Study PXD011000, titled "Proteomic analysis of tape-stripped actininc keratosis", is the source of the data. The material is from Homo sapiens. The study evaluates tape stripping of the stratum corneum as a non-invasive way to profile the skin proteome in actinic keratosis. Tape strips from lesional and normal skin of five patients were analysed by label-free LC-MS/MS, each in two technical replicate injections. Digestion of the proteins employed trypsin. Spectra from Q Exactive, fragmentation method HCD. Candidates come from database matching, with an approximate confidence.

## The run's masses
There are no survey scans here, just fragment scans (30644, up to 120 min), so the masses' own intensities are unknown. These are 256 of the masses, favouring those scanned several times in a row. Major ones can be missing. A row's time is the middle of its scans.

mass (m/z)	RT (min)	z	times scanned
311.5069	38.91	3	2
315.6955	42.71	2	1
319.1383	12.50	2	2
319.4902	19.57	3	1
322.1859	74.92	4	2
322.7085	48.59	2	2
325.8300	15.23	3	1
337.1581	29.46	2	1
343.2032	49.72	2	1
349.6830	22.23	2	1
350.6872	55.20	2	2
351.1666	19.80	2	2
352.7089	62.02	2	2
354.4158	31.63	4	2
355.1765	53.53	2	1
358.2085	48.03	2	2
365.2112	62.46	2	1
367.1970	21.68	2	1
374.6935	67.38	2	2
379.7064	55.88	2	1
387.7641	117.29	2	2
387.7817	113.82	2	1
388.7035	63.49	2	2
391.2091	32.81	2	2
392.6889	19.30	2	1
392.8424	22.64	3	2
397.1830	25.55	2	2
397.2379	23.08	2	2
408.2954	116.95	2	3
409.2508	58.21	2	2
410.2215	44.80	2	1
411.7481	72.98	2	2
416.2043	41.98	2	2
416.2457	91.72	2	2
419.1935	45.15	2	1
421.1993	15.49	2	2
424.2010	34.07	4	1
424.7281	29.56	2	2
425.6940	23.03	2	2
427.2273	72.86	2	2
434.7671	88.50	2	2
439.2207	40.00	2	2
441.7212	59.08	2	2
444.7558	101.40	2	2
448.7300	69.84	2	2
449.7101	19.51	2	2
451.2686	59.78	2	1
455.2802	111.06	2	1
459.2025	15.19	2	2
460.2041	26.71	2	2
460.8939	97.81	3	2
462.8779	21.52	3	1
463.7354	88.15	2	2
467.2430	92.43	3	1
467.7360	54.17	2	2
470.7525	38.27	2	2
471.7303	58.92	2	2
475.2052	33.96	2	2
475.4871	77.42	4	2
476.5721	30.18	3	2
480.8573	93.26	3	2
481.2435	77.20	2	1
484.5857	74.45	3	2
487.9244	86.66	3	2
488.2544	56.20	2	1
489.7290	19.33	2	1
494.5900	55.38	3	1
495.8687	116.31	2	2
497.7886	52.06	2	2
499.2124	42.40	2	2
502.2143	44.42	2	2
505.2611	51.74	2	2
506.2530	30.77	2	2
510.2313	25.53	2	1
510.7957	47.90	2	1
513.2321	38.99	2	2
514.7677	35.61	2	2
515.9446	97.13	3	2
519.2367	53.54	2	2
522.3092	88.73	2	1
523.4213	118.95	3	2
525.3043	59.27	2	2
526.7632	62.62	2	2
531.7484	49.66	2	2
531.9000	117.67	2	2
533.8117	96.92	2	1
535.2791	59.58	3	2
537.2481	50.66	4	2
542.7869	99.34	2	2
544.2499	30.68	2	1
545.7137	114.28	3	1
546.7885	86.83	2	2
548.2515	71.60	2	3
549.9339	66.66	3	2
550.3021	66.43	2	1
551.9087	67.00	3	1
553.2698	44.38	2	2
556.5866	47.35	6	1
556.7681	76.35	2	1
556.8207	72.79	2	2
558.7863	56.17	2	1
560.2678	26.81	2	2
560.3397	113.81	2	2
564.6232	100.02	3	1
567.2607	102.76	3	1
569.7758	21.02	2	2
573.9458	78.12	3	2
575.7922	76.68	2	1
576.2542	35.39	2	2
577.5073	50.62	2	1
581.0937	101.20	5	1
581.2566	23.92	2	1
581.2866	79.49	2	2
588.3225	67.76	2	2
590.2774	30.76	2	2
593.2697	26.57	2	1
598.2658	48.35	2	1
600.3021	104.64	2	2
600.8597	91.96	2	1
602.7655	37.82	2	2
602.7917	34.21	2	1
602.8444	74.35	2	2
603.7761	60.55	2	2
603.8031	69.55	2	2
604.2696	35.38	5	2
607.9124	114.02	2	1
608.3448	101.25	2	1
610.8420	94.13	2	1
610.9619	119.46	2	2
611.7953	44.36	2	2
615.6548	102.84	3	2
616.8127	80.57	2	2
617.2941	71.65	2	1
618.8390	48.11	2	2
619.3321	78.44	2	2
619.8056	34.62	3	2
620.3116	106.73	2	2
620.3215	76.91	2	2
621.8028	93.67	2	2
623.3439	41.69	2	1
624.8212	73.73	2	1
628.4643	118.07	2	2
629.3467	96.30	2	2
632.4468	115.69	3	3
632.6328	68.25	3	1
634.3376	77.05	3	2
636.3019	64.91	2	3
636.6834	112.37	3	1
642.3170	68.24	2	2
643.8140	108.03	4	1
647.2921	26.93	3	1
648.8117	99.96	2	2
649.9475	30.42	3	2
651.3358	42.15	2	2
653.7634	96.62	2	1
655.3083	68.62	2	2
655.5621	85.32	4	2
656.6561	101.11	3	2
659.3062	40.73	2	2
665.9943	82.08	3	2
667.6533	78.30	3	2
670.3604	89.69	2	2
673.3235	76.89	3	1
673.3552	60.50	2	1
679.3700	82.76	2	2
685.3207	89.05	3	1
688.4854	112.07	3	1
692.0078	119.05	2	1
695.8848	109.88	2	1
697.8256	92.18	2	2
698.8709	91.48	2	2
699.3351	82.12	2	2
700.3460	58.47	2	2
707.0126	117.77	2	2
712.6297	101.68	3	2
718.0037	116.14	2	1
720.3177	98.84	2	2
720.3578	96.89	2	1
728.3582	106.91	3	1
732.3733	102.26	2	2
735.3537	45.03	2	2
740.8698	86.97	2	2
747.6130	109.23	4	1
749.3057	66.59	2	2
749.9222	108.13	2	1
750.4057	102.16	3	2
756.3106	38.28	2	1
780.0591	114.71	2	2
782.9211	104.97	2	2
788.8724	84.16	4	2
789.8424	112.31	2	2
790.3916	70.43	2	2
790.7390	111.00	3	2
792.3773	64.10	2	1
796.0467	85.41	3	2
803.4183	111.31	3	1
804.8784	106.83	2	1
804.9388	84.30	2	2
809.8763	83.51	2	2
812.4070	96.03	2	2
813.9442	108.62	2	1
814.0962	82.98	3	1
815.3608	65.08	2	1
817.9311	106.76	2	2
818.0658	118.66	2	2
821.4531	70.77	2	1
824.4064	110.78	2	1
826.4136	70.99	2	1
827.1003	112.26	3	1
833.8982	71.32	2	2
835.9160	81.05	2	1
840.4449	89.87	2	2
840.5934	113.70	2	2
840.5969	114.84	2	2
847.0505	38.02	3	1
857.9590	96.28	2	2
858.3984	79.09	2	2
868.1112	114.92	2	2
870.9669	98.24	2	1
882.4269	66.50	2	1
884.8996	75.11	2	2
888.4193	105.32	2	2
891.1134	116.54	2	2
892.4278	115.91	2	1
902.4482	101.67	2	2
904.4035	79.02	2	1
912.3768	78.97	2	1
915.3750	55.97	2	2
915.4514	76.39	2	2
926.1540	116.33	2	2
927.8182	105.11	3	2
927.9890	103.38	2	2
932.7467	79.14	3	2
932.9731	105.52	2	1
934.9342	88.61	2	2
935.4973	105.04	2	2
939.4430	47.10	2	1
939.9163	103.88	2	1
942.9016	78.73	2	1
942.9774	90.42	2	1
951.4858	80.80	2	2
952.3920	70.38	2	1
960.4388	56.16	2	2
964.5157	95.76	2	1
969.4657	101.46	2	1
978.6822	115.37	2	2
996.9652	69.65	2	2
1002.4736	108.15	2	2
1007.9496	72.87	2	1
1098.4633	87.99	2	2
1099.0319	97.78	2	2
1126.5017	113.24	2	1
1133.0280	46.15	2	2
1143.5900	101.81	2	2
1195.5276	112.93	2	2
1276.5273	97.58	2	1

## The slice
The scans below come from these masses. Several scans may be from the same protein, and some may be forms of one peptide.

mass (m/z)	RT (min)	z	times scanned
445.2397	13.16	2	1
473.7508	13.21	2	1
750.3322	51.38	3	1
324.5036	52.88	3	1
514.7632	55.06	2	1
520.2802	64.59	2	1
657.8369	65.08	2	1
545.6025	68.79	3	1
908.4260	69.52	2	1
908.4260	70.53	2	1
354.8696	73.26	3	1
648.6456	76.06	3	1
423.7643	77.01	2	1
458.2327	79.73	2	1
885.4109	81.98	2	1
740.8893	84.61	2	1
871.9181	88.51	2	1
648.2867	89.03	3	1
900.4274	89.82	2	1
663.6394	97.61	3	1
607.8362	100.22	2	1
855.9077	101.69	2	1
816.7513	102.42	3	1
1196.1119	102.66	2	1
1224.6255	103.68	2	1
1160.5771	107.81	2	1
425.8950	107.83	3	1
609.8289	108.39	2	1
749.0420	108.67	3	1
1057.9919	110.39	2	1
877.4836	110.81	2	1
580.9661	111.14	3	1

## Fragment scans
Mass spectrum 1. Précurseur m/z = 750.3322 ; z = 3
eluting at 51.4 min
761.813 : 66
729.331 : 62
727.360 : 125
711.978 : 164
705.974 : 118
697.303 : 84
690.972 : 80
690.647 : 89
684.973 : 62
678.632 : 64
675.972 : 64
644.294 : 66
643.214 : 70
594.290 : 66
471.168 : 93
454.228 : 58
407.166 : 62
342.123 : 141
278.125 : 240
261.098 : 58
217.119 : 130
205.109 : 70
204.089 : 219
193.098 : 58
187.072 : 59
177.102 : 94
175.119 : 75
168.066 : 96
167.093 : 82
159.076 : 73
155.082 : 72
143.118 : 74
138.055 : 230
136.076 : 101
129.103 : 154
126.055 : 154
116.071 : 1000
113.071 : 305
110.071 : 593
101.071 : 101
ID: [+57.0215]-M[+15.9949]HEGDEGPGHHHKPGLGEGTP
Estimated confidence: very low, 25%
Also possible: M[+15.9949]H[+57.0215]EGDEGPGHHHKPGLGEGTP, very low, 15%
Protein: Protein S100-A9 (S100A9, P06702), if the peptide is right
Interpreted peaks for the first candidate:
110.07 imm(H)
116.07 y1+
217.12 y2+
278.13 b2-CH4SO+
342.12 b2+
407.17 b3-CH4SO+
454.23 int(PGLGE)
471.17 b3+
643.21 b5+
727.36 y8+
761.81 b13++

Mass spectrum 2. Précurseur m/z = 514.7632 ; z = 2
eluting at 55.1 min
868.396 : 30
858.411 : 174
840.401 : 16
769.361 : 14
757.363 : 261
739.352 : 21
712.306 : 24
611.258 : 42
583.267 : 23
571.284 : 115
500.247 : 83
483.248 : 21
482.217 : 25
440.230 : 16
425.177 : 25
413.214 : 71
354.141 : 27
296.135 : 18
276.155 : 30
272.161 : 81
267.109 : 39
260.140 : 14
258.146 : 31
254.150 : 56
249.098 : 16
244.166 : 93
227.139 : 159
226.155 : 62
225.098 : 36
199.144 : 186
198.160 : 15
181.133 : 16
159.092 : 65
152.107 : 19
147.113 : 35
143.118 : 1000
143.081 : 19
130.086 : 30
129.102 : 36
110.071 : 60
ID: [+57.0215]-LTWASHEK
Estimated confidence: fairly high, 85%
Also possible: nothing close
Protein: Protein S100-A9 (S100A9, P06702)
Interpreted peaks:
110.07 imm(H)
129.10 y1-H2O+
130.09 y1-NH3+
143.12 a1+
147.11 y1+
159.09 imm(W)
225.10 int(SH)
244.17 a2+
249.10 int(HE-H2O)
254.15 b2-H2O+
258.15 y2-H2O+
267.11 int(HE)
272.16 b2+
276.16 y2+
296.14 int(ASH)
354.14 int(SHE)
413.21 y3+
425.18 int(ASHE)
440.23 b3-H2O+
482.22 int(WASH)
500.25 y4+
571.28 y5+
739.35 y6-H2O+
757.36 y6+
840.40 y7-H2O+
858.41 y7+

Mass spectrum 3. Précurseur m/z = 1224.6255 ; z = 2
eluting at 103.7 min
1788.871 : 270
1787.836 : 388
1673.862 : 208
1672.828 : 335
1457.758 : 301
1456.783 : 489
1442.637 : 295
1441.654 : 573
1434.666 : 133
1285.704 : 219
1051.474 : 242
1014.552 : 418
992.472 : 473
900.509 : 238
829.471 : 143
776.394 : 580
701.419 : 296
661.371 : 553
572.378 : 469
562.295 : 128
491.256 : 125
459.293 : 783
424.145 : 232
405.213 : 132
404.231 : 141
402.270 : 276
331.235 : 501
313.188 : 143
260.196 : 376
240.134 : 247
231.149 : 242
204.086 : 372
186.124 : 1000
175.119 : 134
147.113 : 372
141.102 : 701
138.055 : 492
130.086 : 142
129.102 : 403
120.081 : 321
ID: [+57.0215]-KAFSAVDTDGNGTINAQELGAALK
Estimated confidence: fairly high, 85%
Also possible: nothing close
Protein: Calmodulin-like protein 5 (CALML5, Q9NZT1)
Interpreted peaks:
120.08 imm(F)
129.10 y1-H2O+
130.09 y1-NH3+
147.11 y1+
186.12 b1+
240.13 b2-NH3+
260.20 y2+
313.19 int(LGAA)
331.24 y3+
402.27 y4+
404.23 b3+
405.21 int(FSAV)
459.29 y5+
491.26 b4+
562.30 b5+
572.38 y6+
661.37 b6+
701.42 y7+
776.39 b7+
829.47 y8+
900.51 y9+
992.47 b9+
1014.55 y10+
1285.70 y13+
1434.67 b14+
1456.78 y15+
1672.83 y17+

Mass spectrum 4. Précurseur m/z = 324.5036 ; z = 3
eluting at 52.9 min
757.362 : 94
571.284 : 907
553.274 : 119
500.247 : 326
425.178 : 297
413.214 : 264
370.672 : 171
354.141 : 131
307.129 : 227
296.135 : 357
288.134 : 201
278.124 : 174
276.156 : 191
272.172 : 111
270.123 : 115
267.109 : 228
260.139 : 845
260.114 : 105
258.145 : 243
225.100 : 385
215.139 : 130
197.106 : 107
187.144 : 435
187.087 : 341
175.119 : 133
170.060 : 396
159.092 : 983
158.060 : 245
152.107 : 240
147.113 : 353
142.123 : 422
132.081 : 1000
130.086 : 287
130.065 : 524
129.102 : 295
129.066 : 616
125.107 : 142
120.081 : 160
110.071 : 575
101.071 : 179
Relative to scan 2, the neutral mass is about 57.02 Da lighter. Recurring here: that scan's y1+, y2+, y3+, y4+, y5+ and y6+. Shifted by that mass: scan 2's b2+ to 215.14.
ID: LTWASHEK
Estimated confidence: high, 99%
Also possible: nothing close
Protein: Protein S100-A9 (S100A9, P06702)
Interpreted peaks:
110.07 imm(H)
129.10 y1-H2O+
130.09 y1-NH3+
147.11 y1+
159.09 imm(W)
187.14 a2+
215.14 b2+
258.15 y2-H2O+
276.16 y2+
278.12 int(ASH-H2O)
296.14 int(ASH)
354.14 int(SHE)
370.67 y6-NH3++
413.21 y3+
425.18 int(ASHE)
500.25 y4+
553.27 y5-H2O+
571.28 y5+
757.36 y6+

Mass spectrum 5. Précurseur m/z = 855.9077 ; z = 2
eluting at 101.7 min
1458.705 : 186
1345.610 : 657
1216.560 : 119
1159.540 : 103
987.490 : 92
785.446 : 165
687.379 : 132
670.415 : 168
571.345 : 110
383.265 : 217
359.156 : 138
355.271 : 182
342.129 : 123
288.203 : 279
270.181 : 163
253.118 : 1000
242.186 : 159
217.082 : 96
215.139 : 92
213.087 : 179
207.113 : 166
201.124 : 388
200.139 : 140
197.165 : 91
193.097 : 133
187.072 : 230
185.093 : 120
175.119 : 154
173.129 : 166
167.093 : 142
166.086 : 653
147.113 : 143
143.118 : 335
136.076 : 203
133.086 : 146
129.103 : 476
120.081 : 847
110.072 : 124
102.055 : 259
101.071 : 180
ID: KLISEVDSDGDGEISF
Estimated confidence: high, 99%
Also possible: nothing close
Protein: Calmodulin-like protein 5 (CALML5, Q9NZT1)
Interpreted peaks:
102.06 imm(E)
120.08 imm(F)
166.09 y1+
173.13 int(IS-CO)
187.07 int(GE)
201.12 int(IS)
217.08 int(SE)
242.19 b2+
253.12 y2+
355.27 b3+
571.35 b5+
670.42 b6+
785.45 b7+
987.49 b9+
1159.54 b11+
1216.56 b12+
1345.61 b13+
1458.71 b14+

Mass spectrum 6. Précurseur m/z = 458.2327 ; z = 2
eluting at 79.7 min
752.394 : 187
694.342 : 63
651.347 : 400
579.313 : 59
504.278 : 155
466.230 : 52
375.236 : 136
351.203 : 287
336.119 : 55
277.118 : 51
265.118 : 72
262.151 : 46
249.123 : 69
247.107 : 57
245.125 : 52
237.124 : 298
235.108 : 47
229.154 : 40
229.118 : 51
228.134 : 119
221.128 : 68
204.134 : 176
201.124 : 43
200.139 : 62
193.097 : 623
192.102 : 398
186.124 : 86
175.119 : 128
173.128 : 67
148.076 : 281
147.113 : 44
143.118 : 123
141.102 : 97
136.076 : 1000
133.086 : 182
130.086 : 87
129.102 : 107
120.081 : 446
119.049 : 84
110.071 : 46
ID: YTFELSR
Estimated confidence: fairly high, 95%
Also possible: nothing close
Protein: Vitamin D-binding protein (GC, P02774)
Interpreted peaks:
120.08 imm(F)
136.08 imm(Y)
173.13 int(LS-CO)
175.12 y1+
201.12 int(LS)
221.13 int(TF-CO)
237.12 a2+
245.13 y2-NH3+
247.11 b2-H2O+
249.12 int(TF)
262.15 y2+
265.12 b2+
277.12 int(FE)
375.24 y3+
504.28 y4+
651.35 y5+
752.39 y6+

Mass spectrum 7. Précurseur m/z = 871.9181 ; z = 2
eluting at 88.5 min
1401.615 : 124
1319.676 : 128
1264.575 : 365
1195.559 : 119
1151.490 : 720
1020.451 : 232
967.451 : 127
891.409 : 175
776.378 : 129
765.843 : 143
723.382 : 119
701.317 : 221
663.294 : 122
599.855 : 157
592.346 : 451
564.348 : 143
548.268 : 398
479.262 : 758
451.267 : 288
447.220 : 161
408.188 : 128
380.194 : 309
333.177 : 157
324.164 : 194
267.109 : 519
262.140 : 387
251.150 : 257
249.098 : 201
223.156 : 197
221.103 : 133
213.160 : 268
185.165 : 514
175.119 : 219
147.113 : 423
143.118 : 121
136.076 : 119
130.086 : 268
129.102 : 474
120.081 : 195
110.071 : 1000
ID: VIEHIMEDLDTNADK
Estimated confidence: high, 99%
Also possible: nothing close
Protein: Protein S100-A9 (S100A9, P06702)
Interpreted peaks:
110.07 imm(H)
129.10 y1-H2O+
130.09 y1-NH3+
147.11 y1+
185.17 a2+
213.16 b2+
223.16 int(HI-CO)
249.10 int(EH-H2O)
251.15 int(HI)
262.14 y2+
267.11 int(EH)
333.18 y3+
380.19 int(IEH)
447.22 y4+
451.27 a4+
479.26 b4+
548.27 y5+
564.35 a5+
592.35 b5+
663.29 y6+
701.32 y12++
723.38 b6+
765.84 y13++
776.38 y7+
891.41 y8+
967.45 b8+
1020.45 y9+
1151.49 y10+
1195.56 b10+
1264.58 y11+

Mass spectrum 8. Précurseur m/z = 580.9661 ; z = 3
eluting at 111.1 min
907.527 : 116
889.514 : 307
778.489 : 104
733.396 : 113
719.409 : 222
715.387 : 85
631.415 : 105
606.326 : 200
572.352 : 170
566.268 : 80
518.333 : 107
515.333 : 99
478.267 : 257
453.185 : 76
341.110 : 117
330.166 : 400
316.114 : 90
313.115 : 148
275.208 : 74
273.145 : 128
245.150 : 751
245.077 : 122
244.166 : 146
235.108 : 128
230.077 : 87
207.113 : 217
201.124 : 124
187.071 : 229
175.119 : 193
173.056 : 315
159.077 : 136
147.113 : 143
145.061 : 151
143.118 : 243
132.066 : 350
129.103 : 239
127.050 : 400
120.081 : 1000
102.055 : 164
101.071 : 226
ID: GDGEISFQEFLTAAKK
Estimated confidence: high, 99%
Also possible: nothing close
Protein: Calmodulin-like protein 5 (CALML5, Q9NZT1)
Interpreted peaks:
101.07 imm(Q)
102.06 imm(E)
120.08 imm(F)
129.10 y1-H2O+
145.06 a2+
147.11 y1+
173.06 b2+
230.08 b3+
275.21 y2+
330.17 int(EIS)
341.11 b4-H2O+
518.33 y5+
631.42 y6+
778.49 y7+
889.51 y8-H2O+
907.53 y8+

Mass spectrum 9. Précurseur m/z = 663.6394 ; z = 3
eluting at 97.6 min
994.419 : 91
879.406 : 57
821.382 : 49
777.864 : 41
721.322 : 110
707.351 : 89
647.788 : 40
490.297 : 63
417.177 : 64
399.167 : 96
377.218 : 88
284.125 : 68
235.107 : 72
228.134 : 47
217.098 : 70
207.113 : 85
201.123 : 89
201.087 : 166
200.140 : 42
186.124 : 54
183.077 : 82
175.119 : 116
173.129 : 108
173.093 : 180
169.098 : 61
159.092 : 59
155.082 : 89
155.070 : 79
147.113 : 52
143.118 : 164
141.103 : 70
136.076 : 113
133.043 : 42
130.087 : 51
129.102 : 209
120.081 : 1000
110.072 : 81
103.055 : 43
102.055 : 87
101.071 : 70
ID: EAFSLFD[+57.0215]KDGDGC[+57.0215]ITTR
Estimated confidence: low, 45%
Also possible: EAFSLFDK[+57.0215]DGDGC[+57.0215]ITTR, very low, 25%
Protein: Calmodulin-like protein 3 (CALML3, P27482), if the peptide is right
Interpreted peaks for the first candidate:
102.06 a1+
120.08 imm(F)
133.04 imm(C(cam))
173.09 a2+
173.13 int(SL-CO)
175.12 y1+
183.08 b2-H2O+
201.09 b2+
201.12 int(SL)
207.11 int(FS-CO)
217.10 int(FS-H2O)
235.11 int(FS)
377.22 y3+
417.18 b4-H2O+
490.30 y4+
647.79 y11++
707.35 y6+
721.32 y12++
777.86 y13++
821.38 y14++
879.41 y8+
994.42 y9+

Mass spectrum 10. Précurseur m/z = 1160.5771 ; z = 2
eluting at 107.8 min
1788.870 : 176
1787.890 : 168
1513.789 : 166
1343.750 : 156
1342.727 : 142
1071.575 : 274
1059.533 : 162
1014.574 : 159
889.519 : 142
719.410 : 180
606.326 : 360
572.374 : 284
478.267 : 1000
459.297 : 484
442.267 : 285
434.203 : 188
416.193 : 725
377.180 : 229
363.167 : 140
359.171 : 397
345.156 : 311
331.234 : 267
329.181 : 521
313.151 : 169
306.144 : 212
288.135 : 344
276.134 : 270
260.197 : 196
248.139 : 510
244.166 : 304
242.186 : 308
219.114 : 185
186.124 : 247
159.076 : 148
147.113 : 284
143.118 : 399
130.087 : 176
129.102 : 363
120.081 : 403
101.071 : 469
Against scan 3, this peptide measures about 128.10 Da lighter. Shared peaks include that scan's y1+, y2+, y3+, y5+ and y6+.
ID: AFSAVDTDGNGTINAQE[+57.0215]LGAALK
Estimated confidence: medium, 70%
Also possible: nothing close
Protein: Calmodulin-like protein 5 (CALML5, Q9NZT1), if the peptide is right
Interpreted peaks:
101.07 imm(Q)
120.08 imm(F)
129.10 y1-H2O+
130.09 y1-NH3+
147.11 y1+
219.11 b2+
242.19 y2-H2O+
260.20 y2+
288.14 b3-H2O+
306.14 b3+
329.18 int(TIN)
331.23 y3+
359.17 b4-H2O+
377.18 b4+
442.27 y5-NH3+
459.30 y5+
572.37 y6+
1071.58 y10+
1342.73 y13+
1513.79 y15+

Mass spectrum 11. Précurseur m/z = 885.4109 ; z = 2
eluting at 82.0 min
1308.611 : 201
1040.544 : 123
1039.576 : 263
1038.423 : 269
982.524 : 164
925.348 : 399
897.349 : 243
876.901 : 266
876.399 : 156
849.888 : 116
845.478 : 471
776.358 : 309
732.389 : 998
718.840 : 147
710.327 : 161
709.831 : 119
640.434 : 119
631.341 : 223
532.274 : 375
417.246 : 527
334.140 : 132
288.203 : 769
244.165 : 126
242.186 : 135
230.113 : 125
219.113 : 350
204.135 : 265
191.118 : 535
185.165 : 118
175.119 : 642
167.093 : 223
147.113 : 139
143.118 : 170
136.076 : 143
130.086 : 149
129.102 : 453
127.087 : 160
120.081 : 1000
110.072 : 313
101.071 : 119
ID: AFDQD[-18.0106]GDGHITVDELR
Estimated confidence: low, 45%
Also possible: AFDQDGD[-18.0106]GHITVDELR, low, 45%
Protein: Calmodulin-like protein 5 (CALML5, Q9NZT1)
Interpreted peaks for the first candidate:
101.07 imm(Q)
110.07 imm(H)
120.08 imm(F)
175.12 y1+
191.12 a2+
219.11 b2+
288.20 y2+
334.14 b3+
417.25 y3+
532.27 y4+
631.34 y5+
709.83 y13-H2O++
710.33 y13-NH3++
718.84 y13++
732.39 y6+
776.36 y14++
845.48 y7+
849.89 y15++
876.40 prec-H2O++
876.90 prec-NH3++
897.35 a9+
925.35 b9+
982.52 y8+
1038.42 b10+
1308.61 y12+

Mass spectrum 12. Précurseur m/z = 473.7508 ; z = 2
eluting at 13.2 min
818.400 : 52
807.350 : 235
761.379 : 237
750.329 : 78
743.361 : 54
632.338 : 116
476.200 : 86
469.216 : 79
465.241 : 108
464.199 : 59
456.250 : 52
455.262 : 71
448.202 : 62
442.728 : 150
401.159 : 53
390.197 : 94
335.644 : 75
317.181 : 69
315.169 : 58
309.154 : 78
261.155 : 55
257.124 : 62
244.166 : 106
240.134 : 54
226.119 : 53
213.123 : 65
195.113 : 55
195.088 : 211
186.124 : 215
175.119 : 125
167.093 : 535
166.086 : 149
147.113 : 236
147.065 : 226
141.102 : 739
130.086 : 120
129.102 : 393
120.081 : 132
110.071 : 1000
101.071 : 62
ID: [+57.0215]-KENKNEK
Estimated confidence: medium, 75%
Also possible: K[+57.0215]ENKNEK, very low, 10%
Protein: Protein S100-A9 (S100A9, P06702)
Interpreted peaks for the first candidate:
129.10 y1-H2O+
130.09 y1-NH3+
147.11 y1+
186.12 b1+
315.17 b2+
390.20 y3+
465.24 prec-NH3++
632.34 y5+
743.36 y6-H2O+
761.38 y6+

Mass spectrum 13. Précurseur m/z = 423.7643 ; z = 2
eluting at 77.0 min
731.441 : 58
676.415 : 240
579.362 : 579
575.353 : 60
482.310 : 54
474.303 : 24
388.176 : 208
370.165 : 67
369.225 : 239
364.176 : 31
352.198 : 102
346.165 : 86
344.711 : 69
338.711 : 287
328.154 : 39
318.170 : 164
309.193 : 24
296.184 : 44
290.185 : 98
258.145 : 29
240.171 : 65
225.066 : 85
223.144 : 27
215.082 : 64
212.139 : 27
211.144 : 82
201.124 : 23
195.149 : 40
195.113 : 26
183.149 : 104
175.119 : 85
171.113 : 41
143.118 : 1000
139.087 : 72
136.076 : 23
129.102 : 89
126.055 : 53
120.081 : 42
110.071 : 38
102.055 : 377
ID: [+57.0215]-LPPLPPR
Estimated confidence: fairly high, 85%
Also possible: nothing close
Protein: Protein CREG1 (CREG1, O75629) (or a close relative)
Interpreted peaks:
143.12 a1+
171.11 b1+
175.12 y1+
183.15 int(PL-CO)
195.11 int(PP)
211.14 int(PL)
240.17 a2+
290.19 y5++
338.71 y6++
352.20 y3-NH3+
369.23 y3+
482.31 y4+
575.35 b5+
579.36 y5+
676.42 y6+

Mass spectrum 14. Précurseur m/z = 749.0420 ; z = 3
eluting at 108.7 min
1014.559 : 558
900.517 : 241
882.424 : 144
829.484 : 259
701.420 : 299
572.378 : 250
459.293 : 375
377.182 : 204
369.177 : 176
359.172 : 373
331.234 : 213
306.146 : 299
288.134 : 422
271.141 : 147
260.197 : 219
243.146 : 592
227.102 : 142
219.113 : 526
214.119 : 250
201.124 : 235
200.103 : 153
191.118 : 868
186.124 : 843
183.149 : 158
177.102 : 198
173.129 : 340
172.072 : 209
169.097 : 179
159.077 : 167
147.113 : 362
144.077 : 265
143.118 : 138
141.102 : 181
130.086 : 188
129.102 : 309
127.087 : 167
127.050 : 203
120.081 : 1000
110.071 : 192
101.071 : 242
ID: no confident match

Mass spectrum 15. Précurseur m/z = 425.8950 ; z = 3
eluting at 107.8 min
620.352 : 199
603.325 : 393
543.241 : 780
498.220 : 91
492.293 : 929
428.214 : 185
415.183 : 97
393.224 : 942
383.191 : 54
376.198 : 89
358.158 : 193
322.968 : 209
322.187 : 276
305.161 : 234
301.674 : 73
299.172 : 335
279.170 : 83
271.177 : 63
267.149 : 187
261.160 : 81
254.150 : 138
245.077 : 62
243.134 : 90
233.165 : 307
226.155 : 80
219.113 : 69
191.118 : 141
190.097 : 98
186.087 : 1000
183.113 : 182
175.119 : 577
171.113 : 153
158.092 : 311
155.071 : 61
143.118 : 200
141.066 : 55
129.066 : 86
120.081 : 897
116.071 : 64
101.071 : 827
ID: [+57.0215]-AGLEDLQVAFR
Estimated confidence: fairly high, 90%
Also possible: nothing close
Protein: Calmodulin-like protein 5 (CALML5, Q9NZT1)
Interpreted peaks:
101.07 a1+
120.08 imm(F)
129.07 b1+
143.12 int(GL-CO)
158.09 a2+
171.11 int(GL)
175.12 y1+
186.09 b2+
191.12 int(AF-CO)
219.11 int(AF)
243.13 int(LE)
245.08 int(ED)
271.18 a3+
299.17 b3+
305.16 y2-NH3+
322.19 y2+
376.20 y3-NH3+
393.22 y3+
415.18 int(GLED)
428.21 b4+
492.29 y4+
543.24 b5+
603.33 y5-NH3+
620.35 y5+

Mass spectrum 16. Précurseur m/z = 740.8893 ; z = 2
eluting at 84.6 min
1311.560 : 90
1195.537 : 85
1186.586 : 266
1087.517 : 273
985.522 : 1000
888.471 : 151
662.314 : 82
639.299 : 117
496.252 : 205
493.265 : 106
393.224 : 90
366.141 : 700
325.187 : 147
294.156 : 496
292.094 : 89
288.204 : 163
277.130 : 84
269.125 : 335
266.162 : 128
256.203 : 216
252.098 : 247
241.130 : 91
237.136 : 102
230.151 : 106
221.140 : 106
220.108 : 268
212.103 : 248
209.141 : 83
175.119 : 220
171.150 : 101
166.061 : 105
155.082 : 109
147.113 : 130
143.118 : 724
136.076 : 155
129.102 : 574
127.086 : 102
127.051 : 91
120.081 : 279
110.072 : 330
ID: no peptide assigned

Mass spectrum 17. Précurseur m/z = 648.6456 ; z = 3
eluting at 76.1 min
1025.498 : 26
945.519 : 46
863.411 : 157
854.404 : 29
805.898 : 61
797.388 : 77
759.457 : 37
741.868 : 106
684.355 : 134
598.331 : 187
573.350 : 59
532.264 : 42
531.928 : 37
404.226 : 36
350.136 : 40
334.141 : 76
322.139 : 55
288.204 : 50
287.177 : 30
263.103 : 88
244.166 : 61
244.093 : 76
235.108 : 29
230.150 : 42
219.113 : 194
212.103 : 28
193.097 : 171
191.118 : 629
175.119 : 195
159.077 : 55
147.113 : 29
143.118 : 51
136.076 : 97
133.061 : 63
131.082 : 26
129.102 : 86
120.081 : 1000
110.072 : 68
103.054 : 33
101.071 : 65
ID: AFDQDGDGHITVDELRR
Estimated confidence: fairly high, 90%
Also possible: nothing close
Protein: Calmodulin-like protein 5 (CALML5, Q9NZT1)
Interpreted peaks:
101.07 imm(Q)
110.07 imm(H)
120.08 imm(F)
175.12 y1+
191.12 a2+
219.11 b2+
235.11 int(FD-CO)
244.09 int(DQ)
263.10 int(FD)
287.18 y4++
334.14 b3+
573.35 y4+
598.33 y10++
684.36 y12++
741.87 y13++
797.39 y14-NH3++
805.90 y14++
854.40 y15-H2O++
863.41 y15++

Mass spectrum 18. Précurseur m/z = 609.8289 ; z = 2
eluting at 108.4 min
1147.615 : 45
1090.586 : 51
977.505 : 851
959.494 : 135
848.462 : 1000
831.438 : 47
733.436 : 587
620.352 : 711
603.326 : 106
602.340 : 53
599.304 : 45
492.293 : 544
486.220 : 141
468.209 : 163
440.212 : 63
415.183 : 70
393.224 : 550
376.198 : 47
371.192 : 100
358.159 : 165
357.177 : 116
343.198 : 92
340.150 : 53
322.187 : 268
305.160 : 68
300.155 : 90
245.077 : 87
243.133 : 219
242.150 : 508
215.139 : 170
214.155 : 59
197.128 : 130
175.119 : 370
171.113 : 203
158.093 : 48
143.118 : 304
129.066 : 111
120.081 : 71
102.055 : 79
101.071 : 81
Against scan 15, the neutral mass is about 57.02 Da lighter. Recurring here: that scan's y1+, y2+, y3+, y4+ and y5+. Moved by the same mass: scan 15's b2+ to 129.07, b3+ to 242.15, b4+ to 371.19, b5+ to 486.22.
ID: AGLEDLQVAFR
Estimated confidence: high, 99%
Also possible: nothing close
Protein: Calmodulin-like protein 5 (CALML5, Q9NZT1)
Interpreted peaks:
101.07 a2+
102.06 imm(E)
120.08 imm(F)
129.07 b2+
143.12 int(GL-CO)
158.09 y1-NH3+
171.11 int(GL)
175.12 y1+
214.16 a3+
215.14 int(LE-CO)
242.15 b3+
243.13 int(LE)
245.08 int(ED)
300.16 int(GLE)
305.16 y2-NH3+
322.19 y2+
340.15 int(LED-H2O)
343.20 a4+
357.18 int(DLQ)
358.16 int(LED)
371.19 b4+
376.20 y3-NH3+
393.22 y3+
415.18 int(GLED)
468.21 b5-H2O+
486.22 b5+
492.29 y4+
599.30 b6+
603.33 y5-NH3+
620.35 y5+
733.44 y6+
831.44 y7-NH3+
848.46 y7+
959.49 y8-H2O+
977.51 y8+
1090.59 y9+
1147.62 y10+

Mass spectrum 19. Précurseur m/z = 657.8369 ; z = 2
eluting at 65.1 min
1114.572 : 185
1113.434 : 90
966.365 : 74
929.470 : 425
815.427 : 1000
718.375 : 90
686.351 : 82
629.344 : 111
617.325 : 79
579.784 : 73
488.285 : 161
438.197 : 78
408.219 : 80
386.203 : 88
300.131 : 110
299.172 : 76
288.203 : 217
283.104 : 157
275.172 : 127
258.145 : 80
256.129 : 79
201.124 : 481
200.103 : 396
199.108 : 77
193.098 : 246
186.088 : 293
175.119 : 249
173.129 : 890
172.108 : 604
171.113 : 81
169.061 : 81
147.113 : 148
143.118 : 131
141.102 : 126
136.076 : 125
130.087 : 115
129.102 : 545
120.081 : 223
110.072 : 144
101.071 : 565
ID: SLGQNPTEAELR
Estimated confidence: high, 99%
Also possible: nothing close
Protein: Calmodulin-like protein 3 (CALML3, P27482)
Interpreted peaks:
101.07 imm(Q)
143.12 int(LG-CO)
171.11 int(LG)
173.13 a2+
175.12 y1+
186.09 int(GQ)
199.11 int(PT)
201.12 b2+
258.15 b3+
288.20 y2+
299.17 int(LGQ)
300.13 int(GQN)
386.20 b4+
408.22 y7++
488.29 y4+
617.33 y5+
718.38 y6+
815.43 y7+
929.47 y8+

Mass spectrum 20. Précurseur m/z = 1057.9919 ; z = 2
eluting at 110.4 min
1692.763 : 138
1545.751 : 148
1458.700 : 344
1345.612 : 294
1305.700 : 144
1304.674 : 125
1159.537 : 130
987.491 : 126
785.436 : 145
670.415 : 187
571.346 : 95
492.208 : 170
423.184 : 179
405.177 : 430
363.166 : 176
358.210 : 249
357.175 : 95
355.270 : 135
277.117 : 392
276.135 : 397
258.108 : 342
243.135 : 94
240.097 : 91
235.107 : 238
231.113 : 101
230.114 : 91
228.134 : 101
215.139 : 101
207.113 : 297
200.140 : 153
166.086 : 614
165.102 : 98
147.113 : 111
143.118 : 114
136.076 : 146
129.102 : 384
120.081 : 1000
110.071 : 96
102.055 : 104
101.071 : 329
Against scan 5, this peptide measures about 404.17 Da heavier. Shared peaks include that scan's b5+, b6+, b7+, b9+, b11+, b13+, b14+ and y1+.
ID: KLISEVDSDGDGEISFQEF
Estimated confidence: high, 99%
Also possible: nothing close
Protein: Calmodulin-like protein 5 (CALML5, Q9NZT1)
Interpreted peaks:
101.07 imm(Q)
102.06 imm(E)
120.08 imm(F)
166.09 y1+
207.11 int(SF-CO)
215.14 int(EI-CO)
230.11 int(QE-CO)
235.11 int(SF)
240.10 int(QE-H2O)
243.14 int(EI)
258.11 int(QE)
276.14 int(FQ)
277.12 y2-H2O+
355.27 b3+
363.17 int(SFQ)
405.18 y3-H2O+
423.18 y3+
492.21 int(SFQE)
571.35 b5+
670.42 b6+
785.44 b7+
987.49 b9+
1159.54 b11+
1345.61 b13+
1458.70 b14+
1545.75 b15+
1692.76 b16+

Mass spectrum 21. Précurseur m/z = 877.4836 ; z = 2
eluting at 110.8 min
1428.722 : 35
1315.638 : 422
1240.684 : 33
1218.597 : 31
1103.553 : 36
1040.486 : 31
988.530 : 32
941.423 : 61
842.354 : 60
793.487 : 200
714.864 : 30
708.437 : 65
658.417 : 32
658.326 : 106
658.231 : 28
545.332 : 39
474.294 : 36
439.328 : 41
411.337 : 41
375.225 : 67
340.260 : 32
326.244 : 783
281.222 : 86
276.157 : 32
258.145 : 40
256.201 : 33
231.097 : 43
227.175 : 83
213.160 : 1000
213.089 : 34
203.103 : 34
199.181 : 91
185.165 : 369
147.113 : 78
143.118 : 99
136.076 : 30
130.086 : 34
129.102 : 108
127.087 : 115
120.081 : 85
ID: VILLPDDNTDLAVVEK
Estimated confidence: high, 99%
Also possible: nothing close
Protein: Serpin B8 (SERPINB8, P50452)
Interpreted peaks:
129.10 y1-H2O+
130.09 y1-NH3+
147.11 y1+
185.17 a2+
199.18 int(IL-CO)
213.09 int(PD)
213.16 b2+
227.18 int(IL)
258.15 y2-H2O+
276.16 y2+
326.24 b3+
340.26 int(ILL)
375.23 y3+
411.34 a4+
439.33 b4+
474.29 y4+
545.33 y5+
658.23 int(PDDNTD)
658.33 y12++
658.42 y6+
714.86 y13++
988.53 y9+
1103.55 y10+
1218.60 y11+
1315.64 y12+
1428.72 y13+

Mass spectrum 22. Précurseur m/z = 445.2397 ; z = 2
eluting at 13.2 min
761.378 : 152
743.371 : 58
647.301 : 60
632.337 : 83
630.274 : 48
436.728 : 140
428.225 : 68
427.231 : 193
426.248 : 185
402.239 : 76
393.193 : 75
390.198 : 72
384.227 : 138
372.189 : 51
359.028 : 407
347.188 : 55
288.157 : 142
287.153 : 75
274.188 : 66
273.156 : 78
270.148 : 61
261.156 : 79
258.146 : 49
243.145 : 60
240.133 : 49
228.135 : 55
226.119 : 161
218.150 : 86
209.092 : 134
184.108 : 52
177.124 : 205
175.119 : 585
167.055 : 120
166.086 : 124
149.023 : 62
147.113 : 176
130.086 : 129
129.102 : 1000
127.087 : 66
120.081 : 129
ID: KENKNEK
Estimated confidence: fairly high, 90%
Also possible: KENKENK, very low, 10%
Protein: Protein S100-A9 (S100A9, P06702)
Interpreted peaks for the first candidate:
129.10 y1-H2O+
130.09 y1-NH3+
147.11 y1+
240.13 b2-H2O+
258.15 b2+
372.19 b3+
390.20 y3+
436.73 prec-NH3++
632.34 y5+
743.37 b6+
761.38 y6+

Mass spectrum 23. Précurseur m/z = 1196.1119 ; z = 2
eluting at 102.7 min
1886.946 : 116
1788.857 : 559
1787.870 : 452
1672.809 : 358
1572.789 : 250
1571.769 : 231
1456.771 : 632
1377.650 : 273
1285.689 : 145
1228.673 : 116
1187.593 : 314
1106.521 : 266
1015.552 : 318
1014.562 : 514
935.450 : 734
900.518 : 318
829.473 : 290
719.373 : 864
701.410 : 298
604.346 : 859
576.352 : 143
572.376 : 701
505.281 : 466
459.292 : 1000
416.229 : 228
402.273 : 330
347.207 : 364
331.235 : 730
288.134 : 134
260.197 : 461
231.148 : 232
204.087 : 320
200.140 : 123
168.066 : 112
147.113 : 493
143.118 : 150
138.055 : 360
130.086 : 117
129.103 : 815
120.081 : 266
Compared with scan 3, the neutral mass is about 57.03 Da lighter. Recurring here: that scan's y5+, y6+, y7+, y8+, y9+, y10+, y13+ and y15+. Shifted by that mass: scan 3's b3+ to 347.21, b5+ to 505.28, b6+ to 604.35, b7+ to 719.37, b9+ to 935.45.
ID: KAFSAVDTDGNGTINAQELGAALK
Estimated confidence: high, 99%
Also possible: nothing close
Protein: Calmodulin-like protein 5 (CALML5, Q9NZT1)
Interpreted peaks:
120.08 imm(F)
129.10 y1-H2O+
130.09 y1-NH3+
147.11 y1+
200.14 b2+
260.20 y2+
331.24 y3+
347.21 b3+
402.27 y4+
416.23 b4-H2O+
459.29 y5+
505.28 b5+
572.38 y6+
576.35 a6+
604.35 b6+
701.41 y7+
719.37 b7+
829.47 y8+
900.52 y9+
935.45 b9+
1014.56 y10+
1106.52 b11+
1187.59 prec-NH3++
1228.67 y12+
1285.69 y13+
1377.65 b14+
1456.77 y15+
1672.81 b17-H2O+
1787.87 y18+
1886.95 y19+

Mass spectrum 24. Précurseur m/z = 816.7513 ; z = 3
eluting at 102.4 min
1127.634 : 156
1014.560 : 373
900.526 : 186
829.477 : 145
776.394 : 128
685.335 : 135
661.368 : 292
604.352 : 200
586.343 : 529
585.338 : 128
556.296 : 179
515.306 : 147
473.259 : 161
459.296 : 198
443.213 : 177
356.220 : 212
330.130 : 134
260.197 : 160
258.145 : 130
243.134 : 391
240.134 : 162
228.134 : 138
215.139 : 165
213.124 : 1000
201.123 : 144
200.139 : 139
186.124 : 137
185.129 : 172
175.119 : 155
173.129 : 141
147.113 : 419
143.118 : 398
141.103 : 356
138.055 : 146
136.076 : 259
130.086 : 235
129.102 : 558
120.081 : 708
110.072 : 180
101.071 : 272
ID: [+57.0215]-KAFSAVDTDGNGTINAQELGAALK
Estimated confidence: very low, 35%
Also possible: nothing close
Protein: Calmodulin-like protein 5 (CALML5, Q9NZT1), if the peptide is right
Interpreted peaks:
101.07 imm(Q)
120.08 b2-H2O++
129.10 y1-H2O+
130.09 y1-NH3+
147.11 y1+
186.12 b1+
240.13 b2-NH3+
258.15 int(SAV)
260.20 y2+
459.30 y5+
661.37 b6+
776.39 b7+
829.48 y8+
900.53 y9+
1014.56 y10+
1127.63 y11+

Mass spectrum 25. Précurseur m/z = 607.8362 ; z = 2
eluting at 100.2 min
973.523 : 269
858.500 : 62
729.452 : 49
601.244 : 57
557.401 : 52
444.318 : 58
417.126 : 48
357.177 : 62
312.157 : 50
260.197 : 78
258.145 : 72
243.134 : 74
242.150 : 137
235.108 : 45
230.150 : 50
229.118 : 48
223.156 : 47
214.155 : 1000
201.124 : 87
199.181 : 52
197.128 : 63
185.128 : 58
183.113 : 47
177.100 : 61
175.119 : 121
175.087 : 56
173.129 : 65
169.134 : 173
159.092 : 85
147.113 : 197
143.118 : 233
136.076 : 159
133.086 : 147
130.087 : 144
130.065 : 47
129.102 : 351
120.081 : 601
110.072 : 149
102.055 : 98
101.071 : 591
ID: [+57.0215]-ALDEGDIALLK
Estimated confidence: medium, 70%
Also possible: nothing close
Protein: 26S proteasome regulatory subunit 7 (PSMC2, P35998), if the peptide is right
Interpreted peaks:
101.07 a1+
102.06 imm(E)
129.10 y1-H2O+
130.09 y1-NH3+
147.11 y1+
185.13 int(IA)
201.12 int(LD-CO)
214.16 a2+
229.12 int(LD)
242.15 b2+
260.20 y2+
357.18 b3+
417.13 int(DEGD)
444.32 y4+
557.40 y5+
729.45 y7+
858.50 y8+
973.52 y9+

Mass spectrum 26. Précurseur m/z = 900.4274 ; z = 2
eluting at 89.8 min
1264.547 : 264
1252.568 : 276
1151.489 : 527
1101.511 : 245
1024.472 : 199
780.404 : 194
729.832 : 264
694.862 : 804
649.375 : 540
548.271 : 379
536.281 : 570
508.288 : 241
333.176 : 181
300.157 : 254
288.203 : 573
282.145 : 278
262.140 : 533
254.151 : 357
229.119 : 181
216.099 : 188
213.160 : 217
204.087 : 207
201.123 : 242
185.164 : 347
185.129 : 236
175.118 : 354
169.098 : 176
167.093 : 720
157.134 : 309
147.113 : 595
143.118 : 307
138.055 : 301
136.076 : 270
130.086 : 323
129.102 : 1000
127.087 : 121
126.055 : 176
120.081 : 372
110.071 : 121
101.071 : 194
Relative to scan 7, this peptide measures about 57.02 Da heavier. The peaks in common include scan 7's b2+, y1+, y2+, y3+, y5+, y10+ and y11+. Moved by the same mass: that scan's b4+ to 536.28, b5+ to 649.38, b6+ to 780.40, b8+ to 1024.47, b10+ to 1252.57.
ID: VIEH[+57.0215]IMEDLDTNADK
Estimated confidence: medium, 75%
Also possible: nothing close
Protein: Protein S100-A9 (S100A9, P06702), if the peptide is right
Interpreted peaks:
110.07 imm(H)
129.10 y1-H2O+
130.09 y1-NH3+
147.11 y1+
185.16 a2+
201.12 int(DL-CO)
213.16 b2+
216.10 int(TN)
229.12 int(DL)
262.14 y2+
333.18 y3+
508.29 a4+
536.28 b4+
548.27 y5+
649.38 b5+
729.83 y12++
780.40 b6+
1024.47 b8+
1151.49 y10+
1252.57 b10+
1264.55 y11+

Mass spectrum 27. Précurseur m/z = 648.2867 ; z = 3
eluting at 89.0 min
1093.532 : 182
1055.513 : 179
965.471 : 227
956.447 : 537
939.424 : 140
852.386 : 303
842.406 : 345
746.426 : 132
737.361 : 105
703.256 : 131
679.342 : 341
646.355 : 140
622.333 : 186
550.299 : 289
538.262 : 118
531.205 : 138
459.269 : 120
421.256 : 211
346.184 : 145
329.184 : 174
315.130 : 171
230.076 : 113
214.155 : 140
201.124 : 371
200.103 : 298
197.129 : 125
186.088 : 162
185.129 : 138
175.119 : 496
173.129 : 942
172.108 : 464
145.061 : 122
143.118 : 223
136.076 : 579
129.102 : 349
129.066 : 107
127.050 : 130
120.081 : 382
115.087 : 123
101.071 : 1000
ID: [+57.0215]-AADTDGDGQVNYEEFVR
Estimated confidence: fairly high, 85%
Also possible: nothing close
Protein: Calmodulin-like protein 3 (CALML3, P27482)
Interpreted peaks:
101.07 a1+
120.08 imm(F)
129.07 b1+
136.08 imm(Y)
172.11 a2+
175.12 y1+
186.09 int(GQ)
200.10 b2+
230.08 int(GDG)
315.13 b3+
421.26 y3+
531.21 b5+
550.30 y4+
679.34 y5+
703.26 b7+
842.41 y6+
939.42 y7-NH3+
956.45 y7+
1055.51 y8+

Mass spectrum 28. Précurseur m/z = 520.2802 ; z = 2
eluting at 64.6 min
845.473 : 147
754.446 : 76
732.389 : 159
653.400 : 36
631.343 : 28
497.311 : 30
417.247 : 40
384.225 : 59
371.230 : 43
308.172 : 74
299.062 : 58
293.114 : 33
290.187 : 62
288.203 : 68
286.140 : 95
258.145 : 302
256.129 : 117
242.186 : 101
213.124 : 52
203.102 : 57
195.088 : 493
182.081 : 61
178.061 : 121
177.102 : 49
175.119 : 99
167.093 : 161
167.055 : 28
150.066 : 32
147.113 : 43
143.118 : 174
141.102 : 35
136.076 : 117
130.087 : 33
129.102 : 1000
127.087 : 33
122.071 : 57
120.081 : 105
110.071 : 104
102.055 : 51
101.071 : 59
ID: GHITVDELR
Estimated confidence: high, 99%
Also possible: nothing close
Protein: Calmodulin-like protein 5 (CALML5, Q9NZT1)
Interpreted peaks:
102.06 imm(E)
110.07 imm(H)
167.09 a2+
175.12 y1+
195.09 b2+
288.20 y2+
308.17 b3+
417.25 y3+
631.34 y5+
732.39 y6+
845.47 y7+

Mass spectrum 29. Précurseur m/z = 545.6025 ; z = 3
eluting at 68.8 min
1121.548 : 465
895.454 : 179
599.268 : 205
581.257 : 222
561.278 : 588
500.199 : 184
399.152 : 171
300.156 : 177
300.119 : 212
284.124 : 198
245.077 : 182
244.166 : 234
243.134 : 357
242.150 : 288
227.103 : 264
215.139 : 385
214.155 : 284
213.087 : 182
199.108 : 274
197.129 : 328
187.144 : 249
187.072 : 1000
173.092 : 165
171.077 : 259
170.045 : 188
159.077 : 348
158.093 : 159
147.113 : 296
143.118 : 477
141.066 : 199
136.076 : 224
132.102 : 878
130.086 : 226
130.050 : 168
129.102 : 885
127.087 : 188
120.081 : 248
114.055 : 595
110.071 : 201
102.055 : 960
ID: [+42.0106]-AGELTPEEEAQYKK
Estimated confidence: fairly high, 90%
Also possible: nothing close
Protein: Calmodulin-like protein 5 (CALML5, Q9NZT1)
Interpreted peaks:
102.06 imm(E)
114.06 b1+
129.10 y1-H2O+
130.09 y1-NH3+
136.08 imm(Y)
147.11 y1+
171.08 b2+
300.12 b3+
300.16 int(GEL)
561.28 y9++
895.45 y7+
1121.55 y9+

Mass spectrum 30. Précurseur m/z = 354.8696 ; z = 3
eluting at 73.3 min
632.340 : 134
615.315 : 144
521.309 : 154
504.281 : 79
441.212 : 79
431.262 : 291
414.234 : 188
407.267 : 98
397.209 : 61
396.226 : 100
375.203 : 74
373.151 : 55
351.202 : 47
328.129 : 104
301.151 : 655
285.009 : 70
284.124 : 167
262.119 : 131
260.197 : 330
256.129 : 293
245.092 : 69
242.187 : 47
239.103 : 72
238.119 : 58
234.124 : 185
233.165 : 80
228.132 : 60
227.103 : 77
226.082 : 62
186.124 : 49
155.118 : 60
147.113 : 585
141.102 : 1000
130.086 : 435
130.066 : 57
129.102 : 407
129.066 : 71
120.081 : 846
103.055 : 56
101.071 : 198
ID: [+57.0215]-KDLQNFLK
Estimated confidence: fairly high, 90%
Also possible: nothing close
Protein: Protein S100-A9 (S100A9, P06702)
Interpreted peaks:
101.07 imm(Q)
120.08 imm(F)
129.10 y1-H2O+
130.09 y1-NH3+
147.11 y1+
186.12 b1+
234.12 int(NF-CO)
242.19 y2-H2O+
260.20 y2+
262.12 int(NF)
284.12 b2-NH3+
301.15 b2+
375.20 int(NFL)
396.23 b3-H2O+
397.21 b3-NH3+
407.27 y3+
414.23 b3+
504.28 y4-NH3+
521.31 y4+
632.34 y5-NH3+

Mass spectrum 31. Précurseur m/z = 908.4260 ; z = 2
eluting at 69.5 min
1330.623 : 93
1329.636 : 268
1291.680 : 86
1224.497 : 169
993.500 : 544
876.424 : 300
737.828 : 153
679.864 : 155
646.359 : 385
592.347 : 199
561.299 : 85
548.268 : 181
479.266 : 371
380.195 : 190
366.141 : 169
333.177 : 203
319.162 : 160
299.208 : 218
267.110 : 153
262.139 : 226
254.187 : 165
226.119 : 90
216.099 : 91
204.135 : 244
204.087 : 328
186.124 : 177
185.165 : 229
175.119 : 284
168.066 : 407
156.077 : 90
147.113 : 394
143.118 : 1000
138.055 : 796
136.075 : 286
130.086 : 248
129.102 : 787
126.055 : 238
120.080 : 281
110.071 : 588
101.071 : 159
ID: none found

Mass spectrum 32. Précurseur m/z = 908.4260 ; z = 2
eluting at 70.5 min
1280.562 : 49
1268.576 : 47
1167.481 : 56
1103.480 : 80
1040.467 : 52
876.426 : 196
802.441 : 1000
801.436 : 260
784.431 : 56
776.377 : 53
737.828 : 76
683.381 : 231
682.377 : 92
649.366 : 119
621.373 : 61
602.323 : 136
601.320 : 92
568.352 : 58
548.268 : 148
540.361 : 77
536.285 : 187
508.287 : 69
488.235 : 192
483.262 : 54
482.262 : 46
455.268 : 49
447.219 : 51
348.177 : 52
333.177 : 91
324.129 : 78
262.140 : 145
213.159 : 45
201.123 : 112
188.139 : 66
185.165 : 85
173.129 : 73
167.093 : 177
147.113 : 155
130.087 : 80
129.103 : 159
Compared with scan 7, this peptide measures about 73.02 Da heavier. The peaks in common include scan 7's b2+, y1+, y2+, y3+, y4+, y5+ and y7+. Shifted by that mass, divided by the ion's charge: scan 7's b8+ to 1040.47, b10+ to 1268.58, y12++ to 737.83.
ID: VIEH[+57.0215]IM[+15.9949]EDLDTNADK
Estimated confidence: medium, 70%
Also possible: nothing close
Protein: Protein S100-A9 (S100A9, P06702), if the peptide is right
Interpreted peaks:
129.10 y1-H2O+
130.09 y1-NH3+
147.11 y1+
185.17 a2+
213.16 b2+
262.14 y2+
333.18 y3+
447.22 y4+
508.29 a4+
536.29 b4+
548.27 y5+
621.37 a5+
649.37 b5+
737.83 y12++
776.38 y7+
876.43 prec-CH4SO++
1040.47 b8+
1103.48 y10-CH4SO+
1167.48 y10+
1268.58 b10+
1280.56 y11+

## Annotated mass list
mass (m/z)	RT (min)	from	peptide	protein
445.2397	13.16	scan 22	KENKNEK	S100A9
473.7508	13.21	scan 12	[+57.0215]-KENKNEK (site uncertain)	S100A9
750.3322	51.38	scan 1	[+57.0215]-M[+15.9949]HEGDEGPGHHHKPGLGEGTP (only a guess)	S100A9, if the peptide is right
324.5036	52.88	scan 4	LTWASHEK	S100A9
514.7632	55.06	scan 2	[+57.0215]-LTWASHEK	S100A9
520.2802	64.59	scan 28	GHITVDELR	CALML5
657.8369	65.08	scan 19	SLGQNPTEAELR	CALML3
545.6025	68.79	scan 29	[+42.0106]-AGELTPEEEAQYKK	CALML5
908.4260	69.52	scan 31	no label	-
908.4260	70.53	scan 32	VIEH[+57.0215]IM[+15.9949]EDLDTNADK (uncertain)	S100A9, if the peptide is right
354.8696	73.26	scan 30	[+57.0215]-KDLQNFLK	S100A9
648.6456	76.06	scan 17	AFDQDGDGHITVDELRR	CALML5
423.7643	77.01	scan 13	[+57.0215]-LPPLPPR	CREG1 (or a close relative)
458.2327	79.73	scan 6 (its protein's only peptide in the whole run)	YTFELSR	GC (rests on one peptide)
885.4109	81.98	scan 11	AFDQD[-18.0106]GDGHITVDELR (site uncertain)	CALML5
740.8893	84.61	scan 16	no label	-
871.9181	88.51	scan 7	VIEHIMEDLDTNADK	S100A9
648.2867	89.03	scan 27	[+57.0215]-AADTDGDGQVNYEEFVR	CALML3
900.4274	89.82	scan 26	VIEH[+57.0215]IMEDLDTNADK (uncertain)	S100A9, if the peptide is right
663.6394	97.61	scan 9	EAFSLFD[+57.0215]KDGDGC[+57.0215]ITTR (only a guess)	CALML3, if the peptide is right
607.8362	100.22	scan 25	[+57.0215]-ALDEGDIALLK (uncertain)	PSMC2, if the peptide is right
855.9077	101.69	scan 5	KLISEVDSDGDGEISF	CALML5
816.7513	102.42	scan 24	[+57.0215]-KAFSAVDTDGNGTINAQELGAALK (only a guess)	CALML5, if the peptide is right
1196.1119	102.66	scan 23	KAFSAVDTDGNGTINAQELGAALK	CALML5
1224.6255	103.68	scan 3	[+57.0215]-KAFSAVDTDGNGTINAQELGAALK	CALML5
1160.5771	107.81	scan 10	AFSAVDTDGNGTINAQE[+57.0215]LGAALK (uncertain)	CALML5, if the peptide is right
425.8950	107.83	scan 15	[+57.0215]-AGLEDLQVAFR	CALML5
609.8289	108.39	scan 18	AGLEDLQVAFR	CALML5
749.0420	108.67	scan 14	no label	-
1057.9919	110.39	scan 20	KLISEVDSDGDGEISFQEF	CALML5
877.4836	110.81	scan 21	VILLPDDNTDLAVVEK	SERPINB8
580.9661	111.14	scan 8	GDGEISFQEFLTAAKK	CALML5

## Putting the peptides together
- Scans 2, 4, 7, 12, 22 and 30: 4 peptides of Protein S100-A9 (S100A9, P06702). These scans cover residues 43-72 and 86-93 of its 114 residues. Scans 1, 26 and 32 may belong here too.
- Scans 3, 5, 8, 11, 15, 17, 18, 20, 23, 28 and 29: 9 peptides of Calmodulin-like protein 5 (CALML5, Q9NZT1). These scans cover residues 2-38, 51-75 and 78-105 of its 146 residues. Scans 10 and 24 may belong here too.
- Scans 19 and 27: 2 peptides of Calmodulin-like protein 3 (CALML3, P27482). These scans cover residues 39-50 and 128-144 of its 149 residues. Scan 9 may belong here too.